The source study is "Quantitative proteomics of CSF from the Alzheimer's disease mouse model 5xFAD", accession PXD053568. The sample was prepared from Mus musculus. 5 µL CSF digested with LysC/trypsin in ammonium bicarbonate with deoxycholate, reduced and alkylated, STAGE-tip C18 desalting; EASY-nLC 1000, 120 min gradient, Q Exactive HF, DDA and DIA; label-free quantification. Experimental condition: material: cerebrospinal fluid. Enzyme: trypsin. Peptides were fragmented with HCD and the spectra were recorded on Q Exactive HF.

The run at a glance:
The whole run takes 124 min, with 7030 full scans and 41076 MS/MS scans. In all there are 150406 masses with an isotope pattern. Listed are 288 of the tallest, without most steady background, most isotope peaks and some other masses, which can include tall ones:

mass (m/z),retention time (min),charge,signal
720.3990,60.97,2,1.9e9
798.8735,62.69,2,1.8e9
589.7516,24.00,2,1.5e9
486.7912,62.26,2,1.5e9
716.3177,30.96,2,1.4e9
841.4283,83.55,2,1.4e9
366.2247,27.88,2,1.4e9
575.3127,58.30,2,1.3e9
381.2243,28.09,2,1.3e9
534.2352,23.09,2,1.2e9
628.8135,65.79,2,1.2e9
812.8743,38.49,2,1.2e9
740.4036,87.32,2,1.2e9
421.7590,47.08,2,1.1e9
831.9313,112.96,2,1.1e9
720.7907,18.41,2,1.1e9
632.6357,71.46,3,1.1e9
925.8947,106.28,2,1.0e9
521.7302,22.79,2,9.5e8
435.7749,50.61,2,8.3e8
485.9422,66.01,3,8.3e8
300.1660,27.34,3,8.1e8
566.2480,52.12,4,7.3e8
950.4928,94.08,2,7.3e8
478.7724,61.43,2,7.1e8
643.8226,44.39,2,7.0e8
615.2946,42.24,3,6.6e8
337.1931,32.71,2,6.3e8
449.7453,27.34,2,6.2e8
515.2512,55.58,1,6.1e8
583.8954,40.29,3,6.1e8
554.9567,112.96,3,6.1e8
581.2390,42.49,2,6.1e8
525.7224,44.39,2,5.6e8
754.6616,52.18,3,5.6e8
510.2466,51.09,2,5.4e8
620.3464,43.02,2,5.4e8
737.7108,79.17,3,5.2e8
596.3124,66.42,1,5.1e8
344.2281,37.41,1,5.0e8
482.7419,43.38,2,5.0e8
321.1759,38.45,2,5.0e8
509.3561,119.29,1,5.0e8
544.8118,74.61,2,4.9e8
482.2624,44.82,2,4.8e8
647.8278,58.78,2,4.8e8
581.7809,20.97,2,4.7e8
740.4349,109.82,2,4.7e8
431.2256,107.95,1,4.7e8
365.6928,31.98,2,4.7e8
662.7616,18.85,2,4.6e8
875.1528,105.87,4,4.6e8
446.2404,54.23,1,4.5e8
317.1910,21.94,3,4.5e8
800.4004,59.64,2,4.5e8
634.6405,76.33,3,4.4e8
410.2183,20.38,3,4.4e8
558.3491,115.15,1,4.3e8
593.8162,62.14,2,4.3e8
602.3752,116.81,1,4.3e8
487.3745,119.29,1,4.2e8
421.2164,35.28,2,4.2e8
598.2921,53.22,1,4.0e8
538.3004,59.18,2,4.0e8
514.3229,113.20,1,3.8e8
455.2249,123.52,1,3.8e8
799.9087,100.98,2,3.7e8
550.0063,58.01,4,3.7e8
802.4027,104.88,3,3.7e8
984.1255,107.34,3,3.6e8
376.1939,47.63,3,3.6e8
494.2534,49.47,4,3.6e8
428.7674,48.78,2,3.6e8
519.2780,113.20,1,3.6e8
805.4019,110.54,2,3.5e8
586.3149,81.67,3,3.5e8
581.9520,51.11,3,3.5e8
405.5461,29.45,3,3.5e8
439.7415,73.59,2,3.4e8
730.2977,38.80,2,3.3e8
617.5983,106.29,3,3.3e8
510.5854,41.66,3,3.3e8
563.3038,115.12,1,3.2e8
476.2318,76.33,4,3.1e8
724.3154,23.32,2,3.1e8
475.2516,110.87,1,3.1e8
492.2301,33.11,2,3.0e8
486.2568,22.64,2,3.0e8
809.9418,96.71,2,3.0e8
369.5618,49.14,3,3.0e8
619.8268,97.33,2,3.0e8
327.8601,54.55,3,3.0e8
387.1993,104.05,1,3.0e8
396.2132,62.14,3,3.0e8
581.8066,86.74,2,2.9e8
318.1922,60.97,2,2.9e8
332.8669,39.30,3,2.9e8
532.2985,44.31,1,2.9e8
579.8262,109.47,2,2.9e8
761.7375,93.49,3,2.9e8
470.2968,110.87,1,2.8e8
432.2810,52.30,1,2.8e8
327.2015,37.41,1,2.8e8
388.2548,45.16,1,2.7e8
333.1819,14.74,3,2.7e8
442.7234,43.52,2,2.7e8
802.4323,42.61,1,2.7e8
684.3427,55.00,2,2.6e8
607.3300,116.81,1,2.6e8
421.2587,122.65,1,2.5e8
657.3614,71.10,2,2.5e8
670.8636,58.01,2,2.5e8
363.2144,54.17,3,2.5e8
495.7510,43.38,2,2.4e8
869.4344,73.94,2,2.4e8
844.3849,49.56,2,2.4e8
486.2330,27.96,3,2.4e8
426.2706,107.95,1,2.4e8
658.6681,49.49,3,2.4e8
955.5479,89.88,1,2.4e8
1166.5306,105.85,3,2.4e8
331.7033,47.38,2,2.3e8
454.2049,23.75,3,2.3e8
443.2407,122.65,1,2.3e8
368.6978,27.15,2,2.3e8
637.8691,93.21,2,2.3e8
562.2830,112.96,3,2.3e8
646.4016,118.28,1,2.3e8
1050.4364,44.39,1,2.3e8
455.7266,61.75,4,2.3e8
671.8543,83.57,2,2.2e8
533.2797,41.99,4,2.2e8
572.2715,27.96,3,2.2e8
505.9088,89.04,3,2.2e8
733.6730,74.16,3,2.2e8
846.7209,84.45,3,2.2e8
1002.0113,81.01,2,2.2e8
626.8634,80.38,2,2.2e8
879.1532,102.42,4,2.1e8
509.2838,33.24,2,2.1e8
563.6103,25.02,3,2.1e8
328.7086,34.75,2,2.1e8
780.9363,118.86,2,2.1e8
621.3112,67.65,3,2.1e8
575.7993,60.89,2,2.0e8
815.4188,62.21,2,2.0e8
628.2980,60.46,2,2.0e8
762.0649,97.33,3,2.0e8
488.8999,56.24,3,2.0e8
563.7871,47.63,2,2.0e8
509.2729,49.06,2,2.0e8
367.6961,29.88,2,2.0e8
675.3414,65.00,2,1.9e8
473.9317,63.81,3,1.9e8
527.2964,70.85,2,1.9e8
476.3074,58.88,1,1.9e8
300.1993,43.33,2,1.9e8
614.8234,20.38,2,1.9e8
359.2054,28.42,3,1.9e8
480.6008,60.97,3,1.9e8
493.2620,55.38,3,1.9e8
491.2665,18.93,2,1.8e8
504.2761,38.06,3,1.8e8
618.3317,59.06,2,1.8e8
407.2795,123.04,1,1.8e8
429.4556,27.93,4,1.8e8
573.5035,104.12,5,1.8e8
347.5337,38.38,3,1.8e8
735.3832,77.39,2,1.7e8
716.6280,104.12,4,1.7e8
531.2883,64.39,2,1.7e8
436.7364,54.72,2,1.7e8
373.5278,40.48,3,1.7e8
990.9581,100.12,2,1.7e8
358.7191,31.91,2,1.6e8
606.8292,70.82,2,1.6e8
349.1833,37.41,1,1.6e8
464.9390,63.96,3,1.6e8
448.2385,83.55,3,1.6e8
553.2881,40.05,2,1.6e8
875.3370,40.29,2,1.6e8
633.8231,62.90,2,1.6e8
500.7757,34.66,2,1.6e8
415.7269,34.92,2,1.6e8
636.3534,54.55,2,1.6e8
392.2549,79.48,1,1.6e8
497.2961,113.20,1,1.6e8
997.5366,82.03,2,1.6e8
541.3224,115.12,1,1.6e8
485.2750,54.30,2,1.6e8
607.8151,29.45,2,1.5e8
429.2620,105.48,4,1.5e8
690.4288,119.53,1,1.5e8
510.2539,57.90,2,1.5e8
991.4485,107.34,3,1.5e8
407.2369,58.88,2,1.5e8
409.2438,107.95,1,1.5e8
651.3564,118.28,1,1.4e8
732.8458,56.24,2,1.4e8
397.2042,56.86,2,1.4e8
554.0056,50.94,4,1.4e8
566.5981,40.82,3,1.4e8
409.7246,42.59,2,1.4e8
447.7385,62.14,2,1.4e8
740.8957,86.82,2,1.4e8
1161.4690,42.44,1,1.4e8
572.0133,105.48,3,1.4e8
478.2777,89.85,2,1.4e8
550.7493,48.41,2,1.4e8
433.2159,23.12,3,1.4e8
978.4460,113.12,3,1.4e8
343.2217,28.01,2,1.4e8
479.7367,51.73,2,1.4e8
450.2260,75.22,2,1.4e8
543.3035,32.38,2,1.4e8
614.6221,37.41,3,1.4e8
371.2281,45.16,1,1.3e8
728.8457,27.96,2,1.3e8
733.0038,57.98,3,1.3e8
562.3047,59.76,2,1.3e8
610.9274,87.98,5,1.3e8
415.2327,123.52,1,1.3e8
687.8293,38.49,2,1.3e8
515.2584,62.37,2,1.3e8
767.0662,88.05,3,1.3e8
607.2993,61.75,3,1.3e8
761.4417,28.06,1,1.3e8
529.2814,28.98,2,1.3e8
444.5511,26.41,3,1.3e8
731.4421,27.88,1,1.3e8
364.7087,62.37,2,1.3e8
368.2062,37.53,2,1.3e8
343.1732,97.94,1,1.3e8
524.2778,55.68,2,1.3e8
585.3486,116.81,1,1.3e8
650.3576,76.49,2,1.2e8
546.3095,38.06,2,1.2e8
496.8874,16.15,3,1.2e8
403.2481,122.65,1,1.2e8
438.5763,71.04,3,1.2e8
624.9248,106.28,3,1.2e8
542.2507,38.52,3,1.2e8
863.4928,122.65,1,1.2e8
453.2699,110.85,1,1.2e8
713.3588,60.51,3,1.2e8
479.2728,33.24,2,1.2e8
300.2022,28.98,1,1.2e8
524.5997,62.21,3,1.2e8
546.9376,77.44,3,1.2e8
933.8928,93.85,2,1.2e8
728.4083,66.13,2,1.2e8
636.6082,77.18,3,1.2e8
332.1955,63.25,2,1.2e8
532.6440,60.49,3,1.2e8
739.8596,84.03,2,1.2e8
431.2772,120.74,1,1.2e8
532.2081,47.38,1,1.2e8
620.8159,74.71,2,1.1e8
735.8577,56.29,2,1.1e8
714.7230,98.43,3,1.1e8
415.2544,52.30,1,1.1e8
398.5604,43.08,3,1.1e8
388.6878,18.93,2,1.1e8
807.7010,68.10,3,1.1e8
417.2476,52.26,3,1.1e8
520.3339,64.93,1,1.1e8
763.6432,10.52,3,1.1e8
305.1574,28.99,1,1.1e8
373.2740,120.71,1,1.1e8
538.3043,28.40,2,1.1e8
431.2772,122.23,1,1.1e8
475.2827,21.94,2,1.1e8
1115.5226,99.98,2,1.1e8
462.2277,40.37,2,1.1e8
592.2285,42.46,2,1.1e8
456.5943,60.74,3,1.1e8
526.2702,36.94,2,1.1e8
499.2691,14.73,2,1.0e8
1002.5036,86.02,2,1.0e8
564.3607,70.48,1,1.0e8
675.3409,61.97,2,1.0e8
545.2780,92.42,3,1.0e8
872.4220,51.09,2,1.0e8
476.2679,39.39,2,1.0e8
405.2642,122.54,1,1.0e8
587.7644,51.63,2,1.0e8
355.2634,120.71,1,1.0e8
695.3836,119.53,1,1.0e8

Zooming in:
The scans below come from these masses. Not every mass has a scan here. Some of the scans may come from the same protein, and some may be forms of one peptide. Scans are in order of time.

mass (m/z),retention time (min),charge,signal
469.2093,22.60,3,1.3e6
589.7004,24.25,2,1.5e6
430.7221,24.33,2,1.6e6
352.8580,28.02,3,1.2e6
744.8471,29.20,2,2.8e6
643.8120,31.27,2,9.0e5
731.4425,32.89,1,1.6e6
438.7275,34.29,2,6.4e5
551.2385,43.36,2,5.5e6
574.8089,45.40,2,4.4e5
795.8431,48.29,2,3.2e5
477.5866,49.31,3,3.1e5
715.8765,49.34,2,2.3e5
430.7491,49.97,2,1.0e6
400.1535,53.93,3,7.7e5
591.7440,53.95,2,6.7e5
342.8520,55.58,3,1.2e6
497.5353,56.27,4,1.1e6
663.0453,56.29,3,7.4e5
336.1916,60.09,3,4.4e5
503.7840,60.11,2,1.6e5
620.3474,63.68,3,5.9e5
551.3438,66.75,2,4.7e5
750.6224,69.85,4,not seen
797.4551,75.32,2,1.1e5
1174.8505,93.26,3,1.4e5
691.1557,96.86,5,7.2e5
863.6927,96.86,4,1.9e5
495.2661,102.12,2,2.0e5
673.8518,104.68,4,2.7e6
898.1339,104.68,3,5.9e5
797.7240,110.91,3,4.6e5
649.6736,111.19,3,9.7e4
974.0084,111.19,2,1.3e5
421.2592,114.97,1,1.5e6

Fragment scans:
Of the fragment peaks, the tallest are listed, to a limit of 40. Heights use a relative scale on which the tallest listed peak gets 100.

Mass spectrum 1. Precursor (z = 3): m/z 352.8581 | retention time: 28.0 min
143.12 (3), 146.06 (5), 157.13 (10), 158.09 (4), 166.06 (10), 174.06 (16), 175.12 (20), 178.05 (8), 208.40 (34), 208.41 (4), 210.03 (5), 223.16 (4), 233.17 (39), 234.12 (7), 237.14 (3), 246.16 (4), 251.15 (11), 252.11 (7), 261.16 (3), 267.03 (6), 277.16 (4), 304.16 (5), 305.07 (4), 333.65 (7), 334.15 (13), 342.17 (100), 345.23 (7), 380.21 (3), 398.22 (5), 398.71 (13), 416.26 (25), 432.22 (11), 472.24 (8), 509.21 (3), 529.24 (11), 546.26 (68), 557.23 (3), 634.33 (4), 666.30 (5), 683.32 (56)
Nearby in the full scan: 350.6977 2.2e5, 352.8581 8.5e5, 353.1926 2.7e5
Assignment: LFIHNQER (0.99)
Source protein: Procollagen-lysine,2-oxoglutarate 5-dioxygenase 1 (Plod1, Q9R0E2)
Assignments:
- y1-NH3, 158.09
- y1, 175.12
- int. IH-CO, 223.16
- a2, 233.17
- int. IH, 251.15
- int. HN, 252.11
- b2, 261.16
- y2, 304.16
- y5-NH3++, 333.65
- y5++, 342.17
- int. FIH, 398.22
- y6++, 398.71
- y3, 432.22
- y7++, 472.24
- int. HNQE, 509.21
- y4-NH3, 529.24
- y4, 546.26
- y5-NH3, 666.30
- y5, 683.32

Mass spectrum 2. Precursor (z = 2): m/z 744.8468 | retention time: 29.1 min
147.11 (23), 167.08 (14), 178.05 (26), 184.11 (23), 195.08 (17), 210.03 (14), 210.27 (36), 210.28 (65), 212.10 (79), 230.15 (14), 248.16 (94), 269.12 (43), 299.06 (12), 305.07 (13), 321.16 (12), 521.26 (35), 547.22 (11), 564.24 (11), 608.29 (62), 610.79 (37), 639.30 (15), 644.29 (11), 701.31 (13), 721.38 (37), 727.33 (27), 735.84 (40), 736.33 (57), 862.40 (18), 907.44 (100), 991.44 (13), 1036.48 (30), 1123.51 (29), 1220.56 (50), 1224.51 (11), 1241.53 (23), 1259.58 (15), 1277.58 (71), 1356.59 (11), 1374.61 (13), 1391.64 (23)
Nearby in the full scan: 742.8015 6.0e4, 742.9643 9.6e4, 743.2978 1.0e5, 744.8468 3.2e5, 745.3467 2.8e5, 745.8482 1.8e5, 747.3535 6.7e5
Assignment: PNGPSEGELSGTDTK (0.99)
Source protein: WAP four-disulfide core domain protein 2 (Wfdc2, Q9DAU7)
Assignments:
- y1, 147.11
- a2, 184.11
- b2-NH3, 195.08
- b2, 212.10
- y2-H2O, 230.15
- y2, 248.16
- b3, 269.12
- y5, 521.26
- b6-H2O, 564.24
- y6, 608.29
- y12++, 610.79
- y13++, 639.30
- y7, 721.38
- prec-H2O++, 735.84
- prec-NH3++, 736.33
- y9, 907.44
- y10, 1036.48
- y11, 1123.51
- y12, 1220.56
- b13-NH3, 1224.51
- b13, 1241.53
- y13-H2O, 1259.58
- y13, 1277.58
- y14-NH3, 1374.61
- y14, 1391.64

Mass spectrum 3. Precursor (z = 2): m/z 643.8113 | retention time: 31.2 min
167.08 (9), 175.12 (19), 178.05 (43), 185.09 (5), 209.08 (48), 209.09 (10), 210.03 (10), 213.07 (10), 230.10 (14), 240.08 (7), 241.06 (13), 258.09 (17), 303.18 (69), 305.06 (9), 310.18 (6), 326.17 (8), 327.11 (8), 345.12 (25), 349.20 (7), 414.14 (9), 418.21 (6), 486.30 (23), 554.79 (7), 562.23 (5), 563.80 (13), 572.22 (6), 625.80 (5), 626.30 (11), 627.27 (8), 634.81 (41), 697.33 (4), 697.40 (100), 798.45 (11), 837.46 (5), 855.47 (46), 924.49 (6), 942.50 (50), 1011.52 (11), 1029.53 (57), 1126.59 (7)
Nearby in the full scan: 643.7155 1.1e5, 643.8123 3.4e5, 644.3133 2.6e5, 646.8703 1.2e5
Assignment: C(+57.02)PSSGTPNPTLR (0.99)
Source protein: Fibroblast growth factor receptor 1 (Fgfr1, P16092)
Assignments:
- int. PS-H2O, 167.08
- y1, 175.12
- int. PS, 185.09
- a2, 230.10
- b2-H2O, 240.08
- b2, 258.09
- b3-H2O, 327.11
- b3, 345.12
- y6++, 349.20
- b4-H2O, 414.14
- y4, 486.30
- y11-H2O++, 554.79
- y11++, 563.80
- b6-H2O, 572.22
- prec-H2O++, 634.81
- y6, 697.40
- y7, 798.45
- y8-H2O, 837.46
- y8, 855.47
- y9-H2O, 924.49
- y9, 942.50
- y10-H2O, 1011.52
- y10, 1029.53
- y11, 1126.59

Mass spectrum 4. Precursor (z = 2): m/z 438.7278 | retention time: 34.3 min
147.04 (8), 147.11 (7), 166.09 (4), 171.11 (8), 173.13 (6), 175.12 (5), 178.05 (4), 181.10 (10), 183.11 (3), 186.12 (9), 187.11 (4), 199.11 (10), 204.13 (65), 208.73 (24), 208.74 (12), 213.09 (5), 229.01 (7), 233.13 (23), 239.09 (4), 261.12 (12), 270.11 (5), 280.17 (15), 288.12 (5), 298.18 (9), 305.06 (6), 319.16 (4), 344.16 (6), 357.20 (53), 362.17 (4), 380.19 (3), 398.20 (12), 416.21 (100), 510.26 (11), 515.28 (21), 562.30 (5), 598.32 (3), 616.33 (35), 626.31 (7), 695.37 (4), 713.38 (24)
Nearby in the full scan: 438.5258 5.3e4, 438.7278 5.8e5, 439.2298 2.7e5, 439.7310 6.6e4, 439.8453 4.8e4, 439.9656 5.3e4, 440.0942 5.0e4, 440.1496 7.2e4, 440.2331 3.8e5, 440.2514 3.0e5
Assignment: YPTVPDGK (0.99)
Source protein: Procollagen-lysine,2-oxoglutarate 5-dioxygenase 1 (Plod1, Q9R0E2)
Assignments:
- y1, 147.11
- int. PT-CO, 171.11
- int. PT-H2O, 181.10
- y2-H2O, 186.12
- y2-NH3, 187.11
- int. PT, 199.11
- y2, 204.13
- int. PD, 213.09
- a2, 233.13
- b2, 261.12
- int. PDG, 270.11
- int. PTV-H2O, 280.17
- int. PTV, 298.18
- y3, 319.16
- b3-H2O, 344.16
- y7++, 357.20
- b3, 362.17
- y4-H2O, 398.20
- y4, 416.21
- int. PTVPD, 510.26
- y5, 515.28
- y6-H2O, 598.32
- y6, 616.33
- y7-H2O, 695.37
- y7, 713.38

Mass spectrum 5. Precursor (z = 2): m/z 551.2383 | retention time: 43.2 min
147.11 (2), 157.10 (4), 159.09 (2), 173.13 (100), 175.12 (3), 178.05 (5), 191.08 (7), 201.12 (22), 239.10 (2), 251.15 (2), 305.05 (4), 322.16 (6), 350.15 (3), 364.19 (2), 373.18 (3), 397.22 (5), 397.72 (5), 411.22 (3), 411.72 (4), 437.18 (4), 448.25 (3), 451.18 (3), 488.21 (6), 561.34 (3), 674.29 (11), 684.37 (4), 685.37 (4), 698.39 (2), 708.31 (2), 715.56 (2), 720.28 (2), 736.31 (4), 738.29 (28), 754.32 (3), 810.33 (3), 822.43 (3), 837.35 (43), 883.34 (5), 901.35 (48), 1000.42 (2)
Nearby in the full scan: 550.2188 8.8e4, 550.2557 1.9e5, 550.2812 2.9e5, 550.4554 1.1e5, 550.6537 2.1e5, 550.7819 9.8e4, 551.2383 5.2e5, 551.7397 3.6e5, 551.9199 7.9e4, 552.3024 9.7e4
Assignment: TVYWDRDM(+15.99) (0.98)
Source protein: Beta-2-microglobulin (B2m, P01887)
Assignments:
- W immonium, 159.09
- a2, 173.13
- b2, 201.12
- int. YW-CO, 322.16
- int. YW, 350.15
- b3, 364.19
- y3-CH4SO, 373.18
- y3, 437.18
- y6++, 451.18
- y4-CH4SO, 488.21
- y5-CH4SO, 674.29
- y5-H2O, 720.28
- y5, 738.29
- y6-CH4SO, 837.35
- y6-H2O, 883.34
- y6, 901.35
- y7, 1000.42

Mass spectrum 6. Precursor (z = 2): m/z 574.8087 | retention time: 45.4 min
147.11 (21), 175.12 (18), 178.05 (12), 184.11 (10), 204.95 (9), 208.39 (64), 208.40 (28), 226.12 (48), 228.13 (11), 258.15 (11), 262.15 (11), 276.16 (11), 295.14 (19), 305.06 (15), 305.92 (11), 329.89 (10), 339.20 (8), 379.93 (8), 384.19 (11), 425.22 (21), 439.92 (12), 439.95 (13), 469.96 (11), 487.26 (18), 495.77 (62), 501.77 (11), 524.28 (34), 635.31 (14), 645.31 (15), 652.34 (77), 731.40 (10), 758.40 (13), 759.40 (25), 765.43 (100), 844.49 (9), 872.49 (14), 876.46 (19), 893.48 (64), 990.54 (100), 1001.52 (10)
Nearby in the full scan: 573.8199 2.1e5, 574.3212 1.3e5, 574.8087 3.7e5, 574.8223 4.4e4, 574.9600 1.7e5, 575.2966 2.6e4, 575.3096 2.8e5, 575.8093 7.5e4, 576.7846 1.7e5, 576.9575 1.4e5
Assignment: (+57.02)-TPQIQVYSR (0.90)
Source protein: Beta-2-microglobulin (B2m, P01887)
Assignments:
- y1, 175.12
- int. PQ, 226.12
- a2, 228.13
- y2, 262.15
- int. PQI, 339.20
- b3, 384.19
- y3, 425.22
- y8-NH3++, 487.26
- y8++, 495.77
- y4, 524.28
- y5-NH3, 635.31
- y5, 652.34
- y6, 765.43
- y7-NH3, 876.46
- y7, 893.48
- y8, 990.54

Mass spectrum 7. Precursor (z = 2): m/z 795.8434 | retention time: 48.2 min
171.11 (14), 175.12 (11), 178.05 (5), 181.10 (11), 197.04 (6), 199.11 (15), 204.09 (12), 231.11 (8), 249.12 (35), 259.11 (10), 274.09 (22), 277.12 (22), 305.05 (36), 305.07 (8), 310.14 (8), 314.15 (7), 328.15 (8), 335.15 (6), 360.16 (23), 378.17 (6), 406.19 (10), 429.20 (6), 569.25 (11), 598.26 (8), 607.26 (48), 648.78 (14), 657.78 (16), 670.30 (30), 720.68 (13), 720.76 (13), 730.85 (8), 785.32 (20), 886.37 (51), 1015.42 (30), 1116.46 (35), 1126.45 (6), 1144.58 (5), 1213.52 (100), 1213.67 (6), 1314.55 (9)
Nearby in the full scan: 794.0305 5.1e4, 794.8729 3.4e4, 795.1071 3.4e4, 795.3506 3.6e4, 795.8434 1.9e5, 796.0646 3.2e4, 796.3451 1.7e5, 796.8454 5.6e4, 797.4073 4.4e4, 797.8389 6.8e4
Assignment: EFTPTETDTYAC(+57.02)R (0.99)
Source protein: Beta-2-microglobulin (B2m, P01887)
Assignments:
- int. TP-CO, 171.11
- y1, 175.12
- int. TP-H2O, 181.10
- int. TP, 199.11
- a2, 249.12
- b2-H2O, 259.11
- b2, 277.12
- int. PTE-H2O, 310.14
- int. PTE, 328.15
- y2, 335.15
- b3-H2O, 360.16
- b3, 378.17
- y3, 406.19
- int. TPTE, 429.20
- y4, 569.25
- y10-H2O++, 598.26
- y10++, 607.26
- y11-H2O++, 648.78
- y11++, 657.78
- y5, 670.30
- y6, 785.32
- y7, 886.37
- y8, 1015.42
- y9, 1116.46
- y10, 1213.52
- y11, 1314.55

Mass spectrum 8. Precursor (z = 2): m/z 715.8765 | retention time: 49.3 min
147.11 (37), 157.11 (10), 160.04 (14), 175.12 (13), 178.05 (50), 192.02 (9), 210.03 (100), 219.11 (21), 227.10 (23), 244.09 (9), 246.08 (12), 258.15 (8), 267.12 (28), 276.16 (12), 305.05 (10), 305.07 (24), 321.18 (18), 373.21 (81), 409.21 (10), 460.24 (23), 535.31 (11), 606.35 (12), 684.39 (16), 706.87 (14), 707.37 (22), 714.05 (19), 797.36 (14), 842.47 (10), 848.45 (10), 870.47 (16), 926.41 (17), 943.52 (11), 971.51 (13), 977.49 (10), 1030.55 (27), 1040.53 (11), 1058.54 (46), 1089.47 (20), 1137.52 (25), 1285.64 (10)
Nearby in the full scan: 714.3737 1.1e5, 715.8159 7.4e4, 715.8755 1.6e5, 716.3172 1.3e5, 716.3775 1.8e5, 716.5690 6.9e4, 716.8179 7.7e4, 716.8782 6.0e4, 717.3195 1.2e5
Assignment: RPVAPYWTSPEK (0.99)
Source protein: Fibroblast growth factor receptor 1 (Fgfr1, P16092)
Assignments:
- y1, 147.11
- y2-H2O, 258.15
- y2, 276.16
- y3, 373.21
- y4, 460.24
- b6, 684.39
- prec-H2O++, 706.87
- prec-H2O++ isotope, 707.37
- a7, 842.47
- b7, 870.47
- a8, 943.52
- b8, 971.51
- a9, 1030.55
- b9-H2O, 1040.53
- b9, 1058.54

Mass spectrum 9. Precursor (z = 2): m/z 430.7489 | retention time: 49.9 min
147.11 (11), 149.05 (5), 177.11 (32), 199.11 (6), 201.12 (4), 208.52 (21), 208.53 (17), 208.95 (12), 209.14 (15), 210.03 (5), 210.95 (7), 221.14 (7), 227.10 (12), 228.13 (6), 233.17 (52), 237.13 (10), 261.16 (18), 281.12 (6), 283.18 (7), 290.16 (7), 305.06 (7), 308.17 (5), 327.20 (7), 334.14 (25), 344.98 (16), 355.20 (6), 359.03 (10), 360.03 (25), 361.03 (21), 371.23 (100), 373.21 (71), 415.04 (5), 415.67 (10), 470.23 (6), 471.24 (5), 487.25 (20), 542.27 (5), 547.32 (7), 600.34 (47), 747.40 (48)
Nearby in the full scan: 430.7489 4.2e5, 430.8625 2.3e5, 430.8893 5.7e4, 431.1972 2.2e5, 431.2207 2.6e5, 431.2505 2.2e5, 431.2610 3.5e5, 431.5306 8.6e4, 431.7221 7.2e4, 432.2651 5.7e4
Assignment: IFLNPEK (0.99)
Source protein: Procollagen-lysine,2-oxoglutarate 5-dioxygenase 1 (Plod1, Q9R0E2)
Assignments:
- y1, 147.11
- a2, 233.17
- b2, 261.16
- y3-H2O, 355.20
- y3, 373.21
- y4-NH3, 470.23
- y4, 487.25
- y5, 600.34
- y6, 747.40

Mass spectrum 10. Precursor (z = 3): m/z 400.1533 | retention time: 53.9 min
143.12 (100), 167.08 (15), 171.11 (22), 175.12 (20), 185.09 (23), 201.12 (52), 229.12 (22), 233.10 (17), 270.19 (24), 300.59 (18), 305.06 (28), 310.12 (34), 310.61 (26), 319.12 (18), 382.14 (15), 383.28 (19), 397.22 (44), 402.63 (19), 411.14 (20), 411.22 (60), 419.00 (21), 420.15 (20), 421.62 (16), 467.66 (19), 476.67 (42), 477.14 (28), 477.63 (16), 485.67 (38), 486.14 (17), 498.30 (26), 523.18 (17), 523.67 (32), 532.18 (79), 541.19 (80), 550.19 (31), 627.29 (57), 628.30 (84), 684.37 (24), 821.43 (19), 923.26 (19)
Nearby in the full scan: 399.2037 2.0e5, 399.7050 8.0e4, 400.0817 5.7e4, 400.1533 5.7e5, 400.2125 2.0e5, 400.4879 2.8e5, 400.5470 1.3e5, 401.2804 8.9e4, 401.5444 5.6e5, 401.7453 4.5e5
Assignment: VEMSDMSFSK, carrying a calcium ion in place of two protons (+37.947 Da) at an undetermined site (0.25)
Source protein: Beta-2-microglobulin (B2m, P01887), if the peptide is right
Assignments:
- a2, 201.12
- b2, 229.12
- y7-H2O++, 411.14
- y7++, 420.15
- y8-H2O++, 476.67
- y8++, 485.67
- y9-H2O++, 541.19
- y9++, 550.19

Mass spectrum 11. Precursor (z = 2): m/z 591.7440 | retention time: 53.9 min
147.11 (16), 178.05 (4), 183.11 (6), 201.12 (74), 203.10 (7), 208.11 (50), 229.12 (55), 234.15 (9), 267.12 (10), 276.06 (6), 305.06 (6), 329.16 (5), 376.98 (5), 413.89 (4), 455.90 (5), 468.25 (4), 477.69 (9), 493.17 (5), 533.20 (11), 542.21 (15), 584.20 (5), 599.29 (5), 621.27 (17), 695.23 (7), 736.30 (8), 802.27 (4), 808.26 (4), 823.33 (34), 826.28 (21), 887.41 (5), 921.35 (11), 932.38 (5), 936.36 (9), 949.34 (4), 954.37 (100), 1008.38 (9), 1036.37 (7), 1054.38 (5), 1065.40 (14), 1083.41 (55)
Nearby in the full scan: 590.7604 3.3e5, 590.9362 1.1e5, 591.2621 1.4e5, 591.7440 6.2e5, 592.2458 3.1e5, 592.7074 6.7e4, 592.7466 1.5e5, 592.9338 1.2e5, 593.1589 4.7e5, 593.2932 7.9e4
Assignment: VEMSDMSFSK and a sodium ion in place of a proton (+21.982 Da), position not fixed by the fragments (0.90)
Source protein: Beta-2-microglobulin (B2m, P01887)
Assignments:
- y1, 147.11
- a2, 201.12
- b2, 229.12
- y2, 234.15
- y4, 468.25
- y8++, 477.69
- y9-H2O++, 533.20
- y9++, 542.21
- b5, 584.20
- y5, 599.29
- y6, 736.30
- b7, 802.27
- y7, 823.33
- a8, 921.35
- y8-H2O, 936.36
- b8, 949.34
- y8, 954.37
- a9, 1008.38
- b9, 1036.37
- y9-H2O, 1065.40
- y9, 1083.41

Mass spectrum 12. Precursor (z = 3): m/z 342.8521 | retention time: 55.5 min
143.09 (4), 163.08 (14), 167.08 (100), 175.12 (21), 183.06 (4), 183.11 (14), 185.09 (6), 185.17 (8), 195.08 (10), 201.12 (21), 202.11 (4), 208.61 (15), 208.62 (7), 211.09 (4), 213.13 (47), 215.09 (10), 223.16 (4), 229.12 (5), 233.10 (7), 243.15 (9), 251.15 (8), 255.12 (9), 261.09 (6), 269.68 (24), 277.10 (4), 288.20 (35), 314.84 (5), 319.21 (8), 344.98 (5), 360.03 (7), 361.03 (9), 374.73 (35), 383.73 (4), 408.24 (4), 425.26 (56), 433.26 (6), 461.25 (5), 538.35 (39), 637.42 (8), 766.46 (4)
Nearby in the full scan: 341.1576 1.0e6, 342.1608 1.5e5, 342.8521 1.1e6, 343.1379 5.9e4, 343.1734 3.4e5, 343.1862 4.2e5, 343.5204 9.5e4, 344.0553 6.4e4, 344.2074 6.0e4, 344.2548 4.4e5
Assignment: EMEVLHLR (0.99)
Source protein: Fibroblast growth factor receptor 1 (Fgfr1, P16092)
Assignments:
- y1, 175.12
- int. EV-CO, 201.12
- y3++, 213.13
- int. LH-CO, 223.16
- int. EV, 229.12
- a2, 233.10
- int. LH, 251.15
- b2, 261.09
- y4++, 269.68
- y2, 288.20
- y5++, 319.21
- y6-H2O++, 374.73
- y6++, 383.73
- y3-NH3, 408.24
- y3, 425.26
- y4, 538.35
- y5, 637.42
- y6, 766.46

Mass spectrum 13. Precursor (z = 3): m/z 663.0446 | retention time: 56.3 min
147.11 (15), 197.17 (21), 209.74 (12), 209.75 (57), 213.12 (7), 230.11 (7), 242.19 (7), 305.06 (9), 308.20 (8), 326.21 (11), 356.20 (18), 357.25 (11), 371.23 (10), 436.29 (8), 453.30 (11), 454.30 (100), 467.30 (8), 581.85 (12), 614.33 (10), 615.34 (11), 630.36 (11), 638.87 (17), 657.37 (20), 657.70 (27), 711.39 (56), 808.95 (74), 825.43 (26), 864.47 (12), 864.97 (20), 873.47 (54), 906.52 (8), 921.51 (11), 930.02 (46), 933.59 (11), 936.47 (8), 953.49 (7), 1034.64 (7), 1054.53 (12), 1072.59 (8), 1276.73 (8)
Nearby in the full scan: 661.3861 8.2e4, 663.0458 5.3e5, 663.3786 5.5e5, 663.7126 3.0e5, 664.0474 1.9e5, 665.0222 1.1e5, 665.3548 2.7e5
Assignment: KIEPRVPITQNPC(+57.02)PPLK (0.99)
Source protein: Ig-like domain-containing protein (Q9D8L4)
Assignments:
- y1, 147.11
- int. TQ, 230.11
- b2, 242.19
- int. PPL, 308.20
- y6++, 356.20
- y3, 357.25
- b3, 371.23
- y4-H2O, 436.29
- y4, 454.30
- b8++, 467.30
- b10++, 581.85
- y5, 614.33
- b11-NH3++, 630.36
- b11++, 638.87
- prec-NH3+++, 657.37
- prec-NH3+++ isotope, 657.70
- y6, 711.39
- y14++, 808.95
- y7, 825.43
- b15++, 864.47
- b15++ isotope, 864.97
- y15++, 873.47
- y16++, 930.02
- b8, 933.59
- y8-NH3, 936.47
- y8, 953.49
- b9, 1034.64
- y9, 1054.53
- b11, 1276.73

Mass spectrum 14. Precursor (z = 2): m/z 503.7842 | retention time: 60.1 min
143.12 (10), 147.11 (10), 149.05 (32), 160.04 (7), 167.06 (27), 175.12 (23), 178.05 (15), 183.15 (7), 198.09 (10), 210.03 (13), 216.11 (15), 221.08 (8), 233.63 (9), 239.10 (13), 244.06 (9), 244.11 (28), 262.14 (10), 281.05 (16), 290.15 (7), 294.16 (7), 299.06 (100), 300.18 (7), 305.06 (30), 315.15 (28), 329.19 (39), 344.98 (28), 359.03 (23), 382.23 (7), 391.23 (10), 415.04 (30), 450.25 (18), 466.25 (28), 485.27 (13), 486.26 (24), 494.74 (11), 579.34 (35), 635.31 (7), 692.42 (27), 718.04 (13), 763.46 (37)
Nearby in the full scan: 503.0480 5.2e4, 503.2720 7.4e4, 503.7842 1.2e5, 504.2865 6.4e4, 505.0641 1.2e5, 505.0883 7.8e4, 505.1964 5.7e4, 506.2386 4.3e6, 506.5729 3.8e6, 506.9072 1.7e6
Assignment: GWALLHPGR (0.99)
Source protein: Procollagen-lysine,2-oxoglutarate 5-dioxygenase 1 (Plod1, Q9R0E2) (or a close relative)
Assignments:
- y1, 175.12
- a2, 216.11
- y4++, 233.63
- b2, 244.11
- b3, 315.15
- y3, 329.19
- y7++, 382.23
- y4, 466.25
- y5, 579.34
- y6, 692.42
- y7, 763.46

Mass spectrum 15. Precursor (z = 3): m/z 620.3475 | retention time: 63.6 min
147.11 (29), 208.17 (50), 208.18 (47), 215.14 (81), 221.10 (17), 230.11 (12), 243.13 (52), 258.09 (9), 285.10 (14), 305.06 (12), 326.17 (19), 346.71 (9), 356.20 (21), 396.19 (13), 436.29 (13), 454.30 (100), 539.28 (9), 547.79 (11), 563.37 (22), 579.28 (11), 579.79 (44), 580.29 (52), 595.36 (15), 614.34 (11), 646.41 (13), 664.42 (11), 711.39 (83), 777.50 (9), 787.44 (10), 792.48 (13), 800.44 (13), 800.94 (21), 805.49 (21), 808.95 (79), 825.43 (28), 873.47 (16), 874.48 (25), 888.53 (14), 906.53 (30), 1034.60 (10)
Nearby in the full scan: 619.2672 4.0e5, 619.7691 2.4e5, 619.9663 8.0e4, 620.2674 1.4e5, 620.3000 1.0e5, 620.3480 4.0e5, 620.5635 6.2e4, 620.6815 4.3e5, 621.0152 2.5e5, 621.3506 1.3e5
Relative to scan 13, this peptide measures about 128.09 Da lighter. The peaks in common include that scan's y1, y4, y5, y6, y6++, y7, y14++ and y15++. Shifted by that mass: scan 13's b3 to 243.13 (b2 here), b8 to 805.49 (b7 here).
Assignment: IEPRVPITQNPC(+57.02)PPLK (0.99)
Source protein: Ig-like domain-containing protein (Q9D8L4)
Assignments:
- y1, 147.11
- a2, 215.14
- int. TQ, 230.11
- b2, 243.13
- int. PC(+57.02), 258.09
- b6++, 346.71
- y6++, 356.20
- y4-H2O, 436.29
- y4, 454.30
- int. PRVPI, 563.37
- b5, 595.36
- y5, 614.34
- int. PRVPIT, 664.42
- y6, 711.39
- a7, 777.50
- y14-NH3++, 800.44
- y14-NH3++ isotope, 800.94
- b7, 805.49
- y14++, 808.95
- y7, 825.43
- y15++, 873.47
- b8-H2O, 888.53
- b9, 1034.60

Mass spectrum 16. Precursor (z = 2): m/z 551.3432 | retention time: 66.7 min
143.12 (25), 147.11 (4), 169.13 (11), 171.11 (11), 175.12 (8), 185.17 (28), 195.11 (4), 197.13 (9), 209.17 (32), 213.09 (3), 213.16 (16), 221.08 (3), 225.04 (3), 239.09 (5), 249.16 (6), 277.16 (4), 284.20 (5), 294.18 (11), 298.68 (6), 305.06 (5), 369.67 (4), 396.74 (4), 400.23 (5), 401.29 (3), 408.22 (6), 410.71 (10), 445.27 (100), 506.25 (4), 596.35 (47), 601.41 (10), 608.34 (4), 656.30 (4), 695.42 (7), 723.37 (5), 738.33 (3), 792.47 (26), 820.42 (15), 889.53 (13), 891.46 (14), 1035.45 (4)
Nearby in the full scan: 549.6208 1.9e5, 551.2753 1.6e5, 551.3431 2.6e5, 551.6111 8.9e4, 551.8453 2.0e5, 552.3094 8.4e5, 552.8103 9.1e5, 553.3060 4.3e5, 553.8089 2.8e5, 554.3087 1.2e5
Assignment: VLPPVPVPQR (0.99)
Source protein: Mannosyl-oligosaccharide 1,2-alpha-mannosidase IB (Man1a2, P39098)
Assignments:
- int. PV-CO, 169.13
- y1, 175.12
- a2, 185.17
- int. PP, 195.11
- int. PV, 197.13
- b2, 213.16
- int. PPV, 294.18
- y5++, 298.68
- y7++, 396.74
- y3, 400.23
- y8++, 445.27
- y5, 596.35
- y6, 695.42
- y7, 792.47
- y8, 889.53

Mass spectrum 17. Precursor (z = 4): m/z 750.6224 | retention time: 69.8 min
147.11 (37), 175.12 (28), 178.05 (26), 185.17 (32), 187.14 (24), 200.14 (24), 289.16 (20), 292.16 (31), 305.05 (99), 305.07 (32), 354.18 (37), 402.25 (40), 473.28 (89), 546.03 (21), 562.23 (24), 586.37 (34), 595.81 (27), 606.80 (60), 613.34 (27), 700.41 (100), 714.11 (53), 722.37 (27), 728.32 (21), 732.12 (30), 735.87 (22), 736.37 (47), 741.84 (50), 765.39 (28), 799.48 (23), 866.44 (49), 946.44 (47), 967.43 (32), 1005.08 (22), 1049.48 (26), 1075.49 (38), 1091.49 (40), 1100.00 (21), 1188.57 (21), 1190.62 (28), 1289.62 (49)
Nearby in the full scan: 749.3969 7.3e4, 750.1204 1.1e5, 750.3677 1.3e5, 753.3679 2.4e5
Assignment: YKPDEQPSLM(+15.99)PHHDASTFTVNIALNR via the M+2 peak (0.70)
Source protein: Procollagen-lysine,2-oxoglutarate 5-dioxygenase 1 (Plod1, Q9R0E2), if the peptide is right
Assignments:
- y1, 175.12
- y2, 289.16
- b2, 292.16
- y3, 402.25
- y4, 473.28
- y5, 586.37
- y6, 700.41
- y7, 799.48
- b17-NH3++, 967.43
- b18++, 1049.48
- b19-NH3++, 1091.49
- b19++, 1100.00
- b23-H2O++, 1289.62

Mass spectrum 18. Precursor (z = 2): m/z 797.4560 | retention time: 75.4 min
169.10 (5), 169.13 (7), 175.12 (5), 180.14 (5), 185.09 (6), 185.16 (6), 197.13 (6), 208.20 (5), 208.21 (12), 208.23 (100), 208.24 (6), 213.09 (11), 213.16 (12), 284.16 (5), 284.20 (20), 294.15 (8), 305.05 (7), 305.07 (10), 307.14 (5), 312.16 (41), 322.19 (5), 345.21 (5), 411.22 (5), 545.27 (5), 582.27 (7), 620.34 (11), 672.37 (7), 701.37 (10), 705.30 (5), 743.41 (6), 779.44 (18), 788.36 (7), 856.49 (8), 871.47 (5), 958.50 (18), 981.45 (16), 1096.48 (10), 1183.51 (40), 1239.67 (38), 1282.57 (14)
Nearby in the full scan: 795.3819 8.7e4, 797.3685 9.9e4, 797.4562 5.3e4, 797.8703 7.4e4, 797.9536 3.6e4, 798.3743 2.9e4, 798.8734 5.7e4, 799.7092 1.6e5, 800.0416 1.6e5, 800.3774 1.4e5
Assignment: VLAAPAISQAPEALSR (0.99)
Source protein: Immunoglobulin superfamily DCC subclass member 4 (Igdcc4, Q9EQS9)
Assignments:
- y1, 175.12
- a2, 185.16
- b2, 213.16
- b3, 284.20
- int. PEAL, 411.22
- y12++, 620.34
- y6, 672.37
- y7, 743.41
- y8, 871.47
- y9, 958.50
- y12, 1239.67

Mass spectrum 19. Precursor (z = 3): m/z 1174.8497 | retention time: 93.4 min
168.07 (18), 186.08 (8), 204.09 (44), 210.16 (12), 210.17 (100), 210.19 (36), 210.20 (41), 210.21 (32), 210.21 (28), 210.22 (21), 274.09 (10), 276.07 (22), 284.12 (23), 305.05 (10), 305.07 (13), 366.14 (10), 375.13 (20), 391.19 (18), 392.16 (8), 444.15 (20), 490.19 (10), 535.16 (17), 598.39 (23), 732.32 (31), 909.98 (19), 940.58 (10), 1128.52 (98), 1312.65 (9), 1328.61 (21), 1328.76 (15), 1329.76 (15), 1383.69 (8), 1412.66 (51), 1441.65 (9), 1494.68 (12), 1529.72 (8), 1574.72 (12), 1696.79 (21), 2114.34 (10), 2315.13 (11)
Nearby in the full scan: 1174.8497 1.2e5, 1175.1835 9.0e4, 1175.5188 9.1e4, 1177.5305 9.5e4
Assignment: DC(+57.02)VC(+57.02)YPAPMTVSC(+57.02)QAHNFAAIPEGIPEDSER via the M+1 peak (0.90)
Source protein: Reticulon-4 receptor-like 1 (Rtn4rl1, Q8K0S5)
Assignments:
- b2, 276.07
- int. PEG, 284.12
- b3, 375.13
- y3, 391.19
- b4, 535.16
- y6, 732.32
- y10, 1128.52
- y24++, 1328.61
- y13, 1383.69
- y26++, 1412.66

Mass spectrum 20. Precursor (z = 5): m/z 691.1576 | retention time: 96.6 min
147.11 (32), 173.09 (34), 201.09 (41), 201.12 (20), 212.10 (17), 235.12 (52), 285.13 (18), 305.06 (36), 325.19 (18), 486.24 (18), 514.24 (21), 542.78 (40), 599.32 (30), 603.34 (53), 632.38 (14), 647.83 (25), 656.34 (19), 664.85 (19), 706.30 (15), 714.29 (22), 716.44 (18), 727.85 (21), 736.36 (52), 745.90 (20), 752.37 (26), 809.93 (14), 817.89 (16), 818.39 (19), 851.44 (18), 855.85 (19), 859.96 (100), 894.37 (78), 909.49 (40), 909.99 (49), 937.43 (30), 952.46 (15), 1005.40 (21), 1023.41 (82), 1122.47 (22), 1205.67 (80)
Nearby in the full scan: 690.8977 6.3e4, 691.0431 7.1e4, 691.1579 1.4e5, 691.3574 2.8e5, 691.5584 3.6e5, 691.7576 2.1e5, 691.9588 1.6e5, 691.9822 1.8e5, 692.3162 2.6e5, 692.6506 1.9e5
Assignment: HPPENGKPNILNC(+57.02)YVTQFHPPHIEIQMLK (0.90)
Source protein: Beta-2-microglobulin (B2m, P01887)
Assignments:
- y1, 147.11
- int. VT, 201.12
- int. PN, 212.10
- b2, 235.12
- int. FH, 285.13
- int. PNI, 325.19
- b9++, 486.24
- int. TQFH, 514.24
- b10++, 542.78
- b11++, 599.32
- y10++, 603.34
- y5, 632.38
- b12-NH3++, 647.83
- b12++, 656.34
- b13-NH3++, 727.85
- b13++, 736.36
- y18+++, 752.37
- b14++, 817.89
- b14++ isotope, 818.39
- y14-NH3++, 851.44
- y14++, 859.96
- y15++, 909.49
- y15++ isotope, 909.99
- y10, 1205.67

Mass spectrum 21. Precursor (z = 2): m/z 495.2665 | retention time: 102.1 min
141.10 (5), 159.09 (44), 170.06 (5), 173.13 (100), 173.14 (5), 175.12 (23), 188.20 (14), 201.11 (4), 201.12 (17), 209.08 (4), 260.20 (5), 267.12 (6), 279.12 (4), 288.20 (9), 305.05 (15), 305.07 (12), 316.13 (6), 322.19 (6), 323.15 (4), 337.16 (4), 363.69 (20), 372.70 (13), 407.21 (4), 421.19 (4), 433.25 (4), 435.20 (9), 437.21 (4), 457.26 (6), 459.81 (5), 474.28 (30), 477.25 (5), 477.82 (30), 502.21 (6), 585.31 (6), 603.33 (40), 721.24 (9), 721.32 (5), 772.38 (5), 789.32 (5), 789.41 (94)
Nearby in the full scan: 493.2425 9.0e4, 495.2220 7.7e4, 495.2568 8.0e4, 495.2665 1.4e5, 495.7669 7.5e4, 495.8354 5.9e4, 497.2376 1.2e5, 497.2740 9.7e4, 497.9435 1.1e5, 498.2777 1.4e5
Assignment: SLWEWLR (0.98)
Source protein: Reticulon-4 receptor-like 1 (Rtn4rl1, Q8K0S5)
Assignments:
- W immonium, 159.09
- a2, 173.13
- y1, 175.12
- b2, 201.12
- y2, 288.20
- int. WE, 316.13
- y3-NH3, 457.26
- y3, 474.28
- int. WEW, 502.21
- y4-H2O, 585.31
- y4, 603.33
- y5-NH3, 772.38
- y5, 789.41

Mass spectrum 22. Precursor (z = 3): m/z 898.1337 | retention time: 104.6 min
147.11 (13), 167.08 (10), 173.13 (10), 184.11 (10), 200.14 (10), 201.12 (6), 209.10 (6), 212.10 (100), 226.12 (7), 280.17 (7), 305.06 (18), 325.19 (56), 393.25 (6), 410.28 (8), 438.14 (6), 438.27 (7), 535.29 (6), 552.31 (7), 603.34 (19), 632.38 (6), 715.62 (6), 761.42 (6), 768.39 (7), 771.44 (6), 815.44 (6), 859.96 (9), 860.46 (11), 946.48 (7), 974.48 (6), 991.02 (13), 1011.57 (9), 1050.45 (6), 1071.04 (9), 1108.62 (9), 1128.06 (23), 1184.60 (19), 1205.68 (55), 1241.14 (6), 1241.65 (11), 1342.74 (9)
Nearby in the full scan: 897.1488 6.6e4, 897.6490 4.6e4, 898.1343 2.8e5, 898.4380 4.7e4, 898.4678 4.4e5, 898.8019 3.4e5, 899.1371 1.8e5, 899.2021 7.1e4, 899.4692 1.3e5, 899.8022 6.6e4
Relative to scan 20, the neutral mass is about 759.37 Da lighter. Recurring here: that scan's y1, y5, y10, y10++ and y14++.
Assignment: PNILNC(+57.02)YVTQFHPPHIEIQMLK (0.99)
Source protein: Beta-2-microglobulin (B2m, P01887)
Assignments:
- y1, 147.11
- int. VT-CO, 173.13
- a2, 184.11
- int. VT, 201.12
- b2, 212.10
- b3, 325.19
- a4, 410.28
- int. NC(+57.02)Y, 438.14
- b4, 438.27
- b5-NH3, 535.29
- b5, 552.31
- y10++, 603.34
- y5, 632.38
- y6, 761.42
- y14++, 859.96
- y14++ isotope, 860.46
- a8, 946.48
- b8, 974.48
- y16++, 991.02
- y8, 1011.57
- y17++, 1071.04
- y9, 1108.62
- y18++, 1128.06
- y19++, 1184.60
- y10, 1205.68
- y20++, 1241.14
- y20++ isotope, 1241.65
- y11, 1342.74

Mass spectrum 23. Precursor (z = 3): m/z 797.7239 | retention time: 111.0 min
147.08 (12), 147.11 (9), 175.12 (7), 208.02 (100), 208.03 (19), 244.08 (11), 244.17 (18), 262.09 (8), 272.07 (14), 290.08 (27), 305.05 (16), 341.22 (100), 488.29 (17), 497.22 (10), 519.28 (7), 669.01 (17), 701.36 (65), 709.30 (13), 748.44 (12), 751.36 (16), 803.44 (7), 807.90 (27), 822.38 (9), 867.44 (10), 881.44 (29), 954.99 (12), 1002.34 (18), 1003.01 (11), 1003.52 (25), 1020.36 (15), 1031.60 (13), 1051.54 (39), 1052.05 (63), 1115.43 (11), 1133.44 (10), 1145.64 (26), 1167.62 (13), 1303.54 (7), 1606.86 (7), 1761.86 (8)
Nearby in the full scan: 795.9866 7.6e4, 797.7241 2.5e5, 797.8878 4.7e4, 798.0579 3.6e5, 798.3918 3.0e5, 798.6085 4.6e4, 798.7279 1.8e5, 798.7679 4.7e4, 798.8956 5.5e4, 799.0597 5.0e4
Assignment: EC(+57.02)PPC(+57.02)AAPDLLGGPSVFIFPPK with a sodium ion in place of a proton (+21.982 Da) (unlocalised) (0.90)
Source protein: Ig-like domain-containing protein (Q9D8L4)
Assignments:
- y1, 147.11
- y2, 244.17
- a2, 262.09
- b2-H2O, 272.07
- b2, 290.08
- y3, 341.22
- y4, 488.29
- int. PPC(+57.02)AA, 497.22
- y19+++, 669.01
- y20+++, 701.36
- y6, 748.44
- y15++, 803.44
- b9-H2O, 1002.34
- y19++, 1003.01
- y19++ isotope, 1003.52
- b9, 1020.36
- y9, 1031.60
- y20++, 1051.54
- y20++ isotope, 1052.05
- b10-H2O, 1115.43
- b10, 1133.44
- y11, 1145.64
- b12, 1303.54

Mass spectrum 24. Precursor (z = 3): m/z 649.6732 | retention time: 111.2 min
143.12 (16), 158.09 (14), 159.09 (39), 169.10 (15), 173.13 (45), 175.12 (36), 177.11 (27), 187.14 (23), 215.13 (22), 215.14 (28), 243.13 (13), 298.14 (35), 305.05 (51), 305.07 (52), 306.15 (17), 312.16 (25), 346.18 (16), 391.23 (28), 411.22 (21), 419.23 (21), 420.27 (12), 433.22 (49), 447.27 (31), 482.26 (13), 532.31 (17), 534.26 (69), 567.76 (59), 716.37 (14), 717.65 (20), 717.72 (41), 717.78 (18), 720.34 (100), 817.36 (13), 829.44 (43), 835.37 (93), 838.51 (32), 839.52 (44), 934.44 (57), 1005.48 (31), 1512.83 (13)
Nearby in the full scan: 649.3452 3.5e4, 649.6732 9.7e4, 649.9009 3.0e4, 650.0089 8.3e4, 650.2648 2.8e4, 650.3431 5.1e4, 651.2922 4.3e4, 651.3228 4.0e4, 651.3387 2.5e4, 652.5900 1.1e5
Assignment: ITGFLPAEIAVDWTSNGR (0.99)
Source protein: Ig-like domain-containing protein (Q9D8L4)
Assignments:
- y1-NH3, 158.09
- W immonium, 159.09
- int. PA, 169.10
- y1, 175.12
- a2, 187.14
- b2, 215.14
- int. EI, 243.13
- int. PAE, 298.14
- int. TGF, 306.15
- y3, 346.18
- a4, 391.23
- int. LPAE, 411.22
- b4, 419.23
- y4, 433.22
- int. PAEIA, 482.26
- b5, 532.31
- y5, 534.26
- y6, 720.34
- y7-H2O, 817.36
- b8, 829.44
- y7, 835.37
- y8, 934.44
- y9, 1005.48

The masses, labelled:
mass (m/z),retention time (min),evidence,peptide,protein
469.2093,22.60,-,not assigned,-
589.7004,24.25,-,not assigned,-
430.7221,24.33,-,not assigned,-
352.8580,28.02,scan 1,LFIHNQER,Plod1
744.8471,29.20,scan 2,PNGPSEGELSGTDTK,Wfdc2
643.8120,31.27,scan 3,C(+57.02)PSSGTPNPTLR,Fgfr1
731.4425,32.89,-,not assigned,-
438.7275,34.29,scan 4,YPTVPDGK,Plod1
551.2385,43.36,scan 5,TVYWDRDM(+15.99),B2m
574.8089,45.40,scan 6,(+57.02)-TPQIQVYSR,B2m
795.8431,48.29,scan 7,EFTPTETDTYAC(+57.02)R,B2m
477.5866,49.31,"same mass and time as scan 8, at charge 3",RPVAPYWTSPEK,Fgfr1
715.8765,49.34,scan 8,RPVAPYWTSPEK,Fgfr1
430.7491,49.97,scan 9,IFLNPEK,Plod1
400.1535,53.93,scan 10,"VEMSDMSFSK, carrying a calcium ion in place of two protons (+37.947 Da) at an undetermined site (only a guess)","B2m, if the peptide is right"
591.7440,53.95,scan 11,VEMSDMSFSK with a sodium ion in place of a proton (+21.982 Da) (unlocalised),B2m
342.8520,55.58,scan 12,EMEVLHLR,Fgfr1
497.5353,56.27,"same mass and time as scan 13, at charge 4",KIEPRVPITQNPC(+57.02)PPLK,Ig-like domain-containing protein (Q9D8L4)
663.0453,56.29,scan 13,KIEPRVPITQNPC(+57.02)PPLK,Ig-like domain-containing protein (Q9D8L4)
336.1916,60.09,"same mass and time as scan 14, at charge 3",GWALLHPGR,Plod1 (or a close relative)
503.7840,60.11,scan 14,GWALLHPGR,Plod1 (or a close relative)
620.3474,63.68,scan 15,IEPRVPITQNPC(+57.02)PPLK,Ig-like domain-containing protein (Q9D8L4)
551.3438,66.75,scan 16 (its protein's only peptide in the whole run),VLPPVPVPQR,Man1a2 (rests on one peptide)
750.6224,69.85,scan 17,YKPDEQPSLM(+15.99)PHHDASTFTVNIALNR via the M+2 peak (uncertain),"Plod1, if the peptide is right"
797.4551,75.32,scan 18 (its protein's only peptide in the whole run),VLAAPAISQAPEALSR,Igdcc4 (rests on one peptide)
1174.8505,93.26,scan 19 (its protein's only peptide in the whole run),DC(+57.02)VC(+57.02)YPAPMTVSC(+57.02)QAHNFAAIPEGIPEDSER via the M+1 peak,Rtn4rl1 (rests on one peptide)
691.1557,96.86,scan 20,HPPENGKPNILNC(+57.02)YVTQFHPPHIEIQMLK,B2m
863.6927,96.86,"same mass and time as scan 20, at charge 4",HPPENGKPNILNC(+57.02)YVTQFHPPHIEIQMLK,B2m
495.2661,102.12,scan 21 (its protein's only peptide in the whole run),SLWEWLR,Rtn4rl1 (rests on one peptide)
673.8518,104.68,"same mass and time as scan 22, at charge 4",PNILNC(+57.02)YVTQFHPPHIEIQMLK,B2m
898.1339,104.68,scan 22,PNILNC(+57.02)YVTQFHPPHIEIQMLK,B2m
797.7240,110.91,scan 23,EC(+57.02)PPC(+57.02)AAPDLLGGPSVFIFPPK with a sodium ion in place of a proton (+21.982 Da) (unlocalised),Ig-like domain-containing protein (Q9D8L4)
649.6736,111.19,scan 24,ITGFLPAEIAVDWTSNGR,Ig-like domain-containing protein (Q9D8L4)
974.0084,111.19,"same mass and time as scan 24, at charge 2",ITGFLPAEIAVDWTSNGR,Ig-like domain-containing protein (Q9D8L4)
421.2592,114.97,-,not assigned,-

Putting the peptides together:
- Scans 1, 4, 9 and 14: 4 peptides of Procollagen-lysine,2-oxoglutarate 5-dioxygenase 1 (Plod1, Q9R0E2). These scans cover residues 143-150, 187-193, 321-328 and 696-704 of its 728 residues. 1 of the peptides could also come from a close relative. Scan 17 may belong here too.
- Scans 3, 8 and 12: 3 peptides of Fibroblast growth factor receptor 1 (Fgfr1, P16092). These scans cover residues 149-160, 178-189 and 322-329 of its 822 residues.
- Scans 5, 6, 7, 11, 20 and 22: 6 peptides of Beta-2-microglobulin (B2m, P01887). These scans cover residues 24-61, 69-78, 89-101 and 112-119 of its 119 residues. Scan 10 may belong here too.
- Scans 13, 15, 23 and 24: 4 peptides of Ig-like domain-containing protein (Q9D8L4). These scans cover residues 234-272 and 395-412 of its 473 residues.
- Scans 19 and 21: 2 peptides of Reticulon-4 receptor-like 1 (Rtn4rl1, Q8K0S5). These scans cover residues 28-58 and 265-271 of its 445 residues.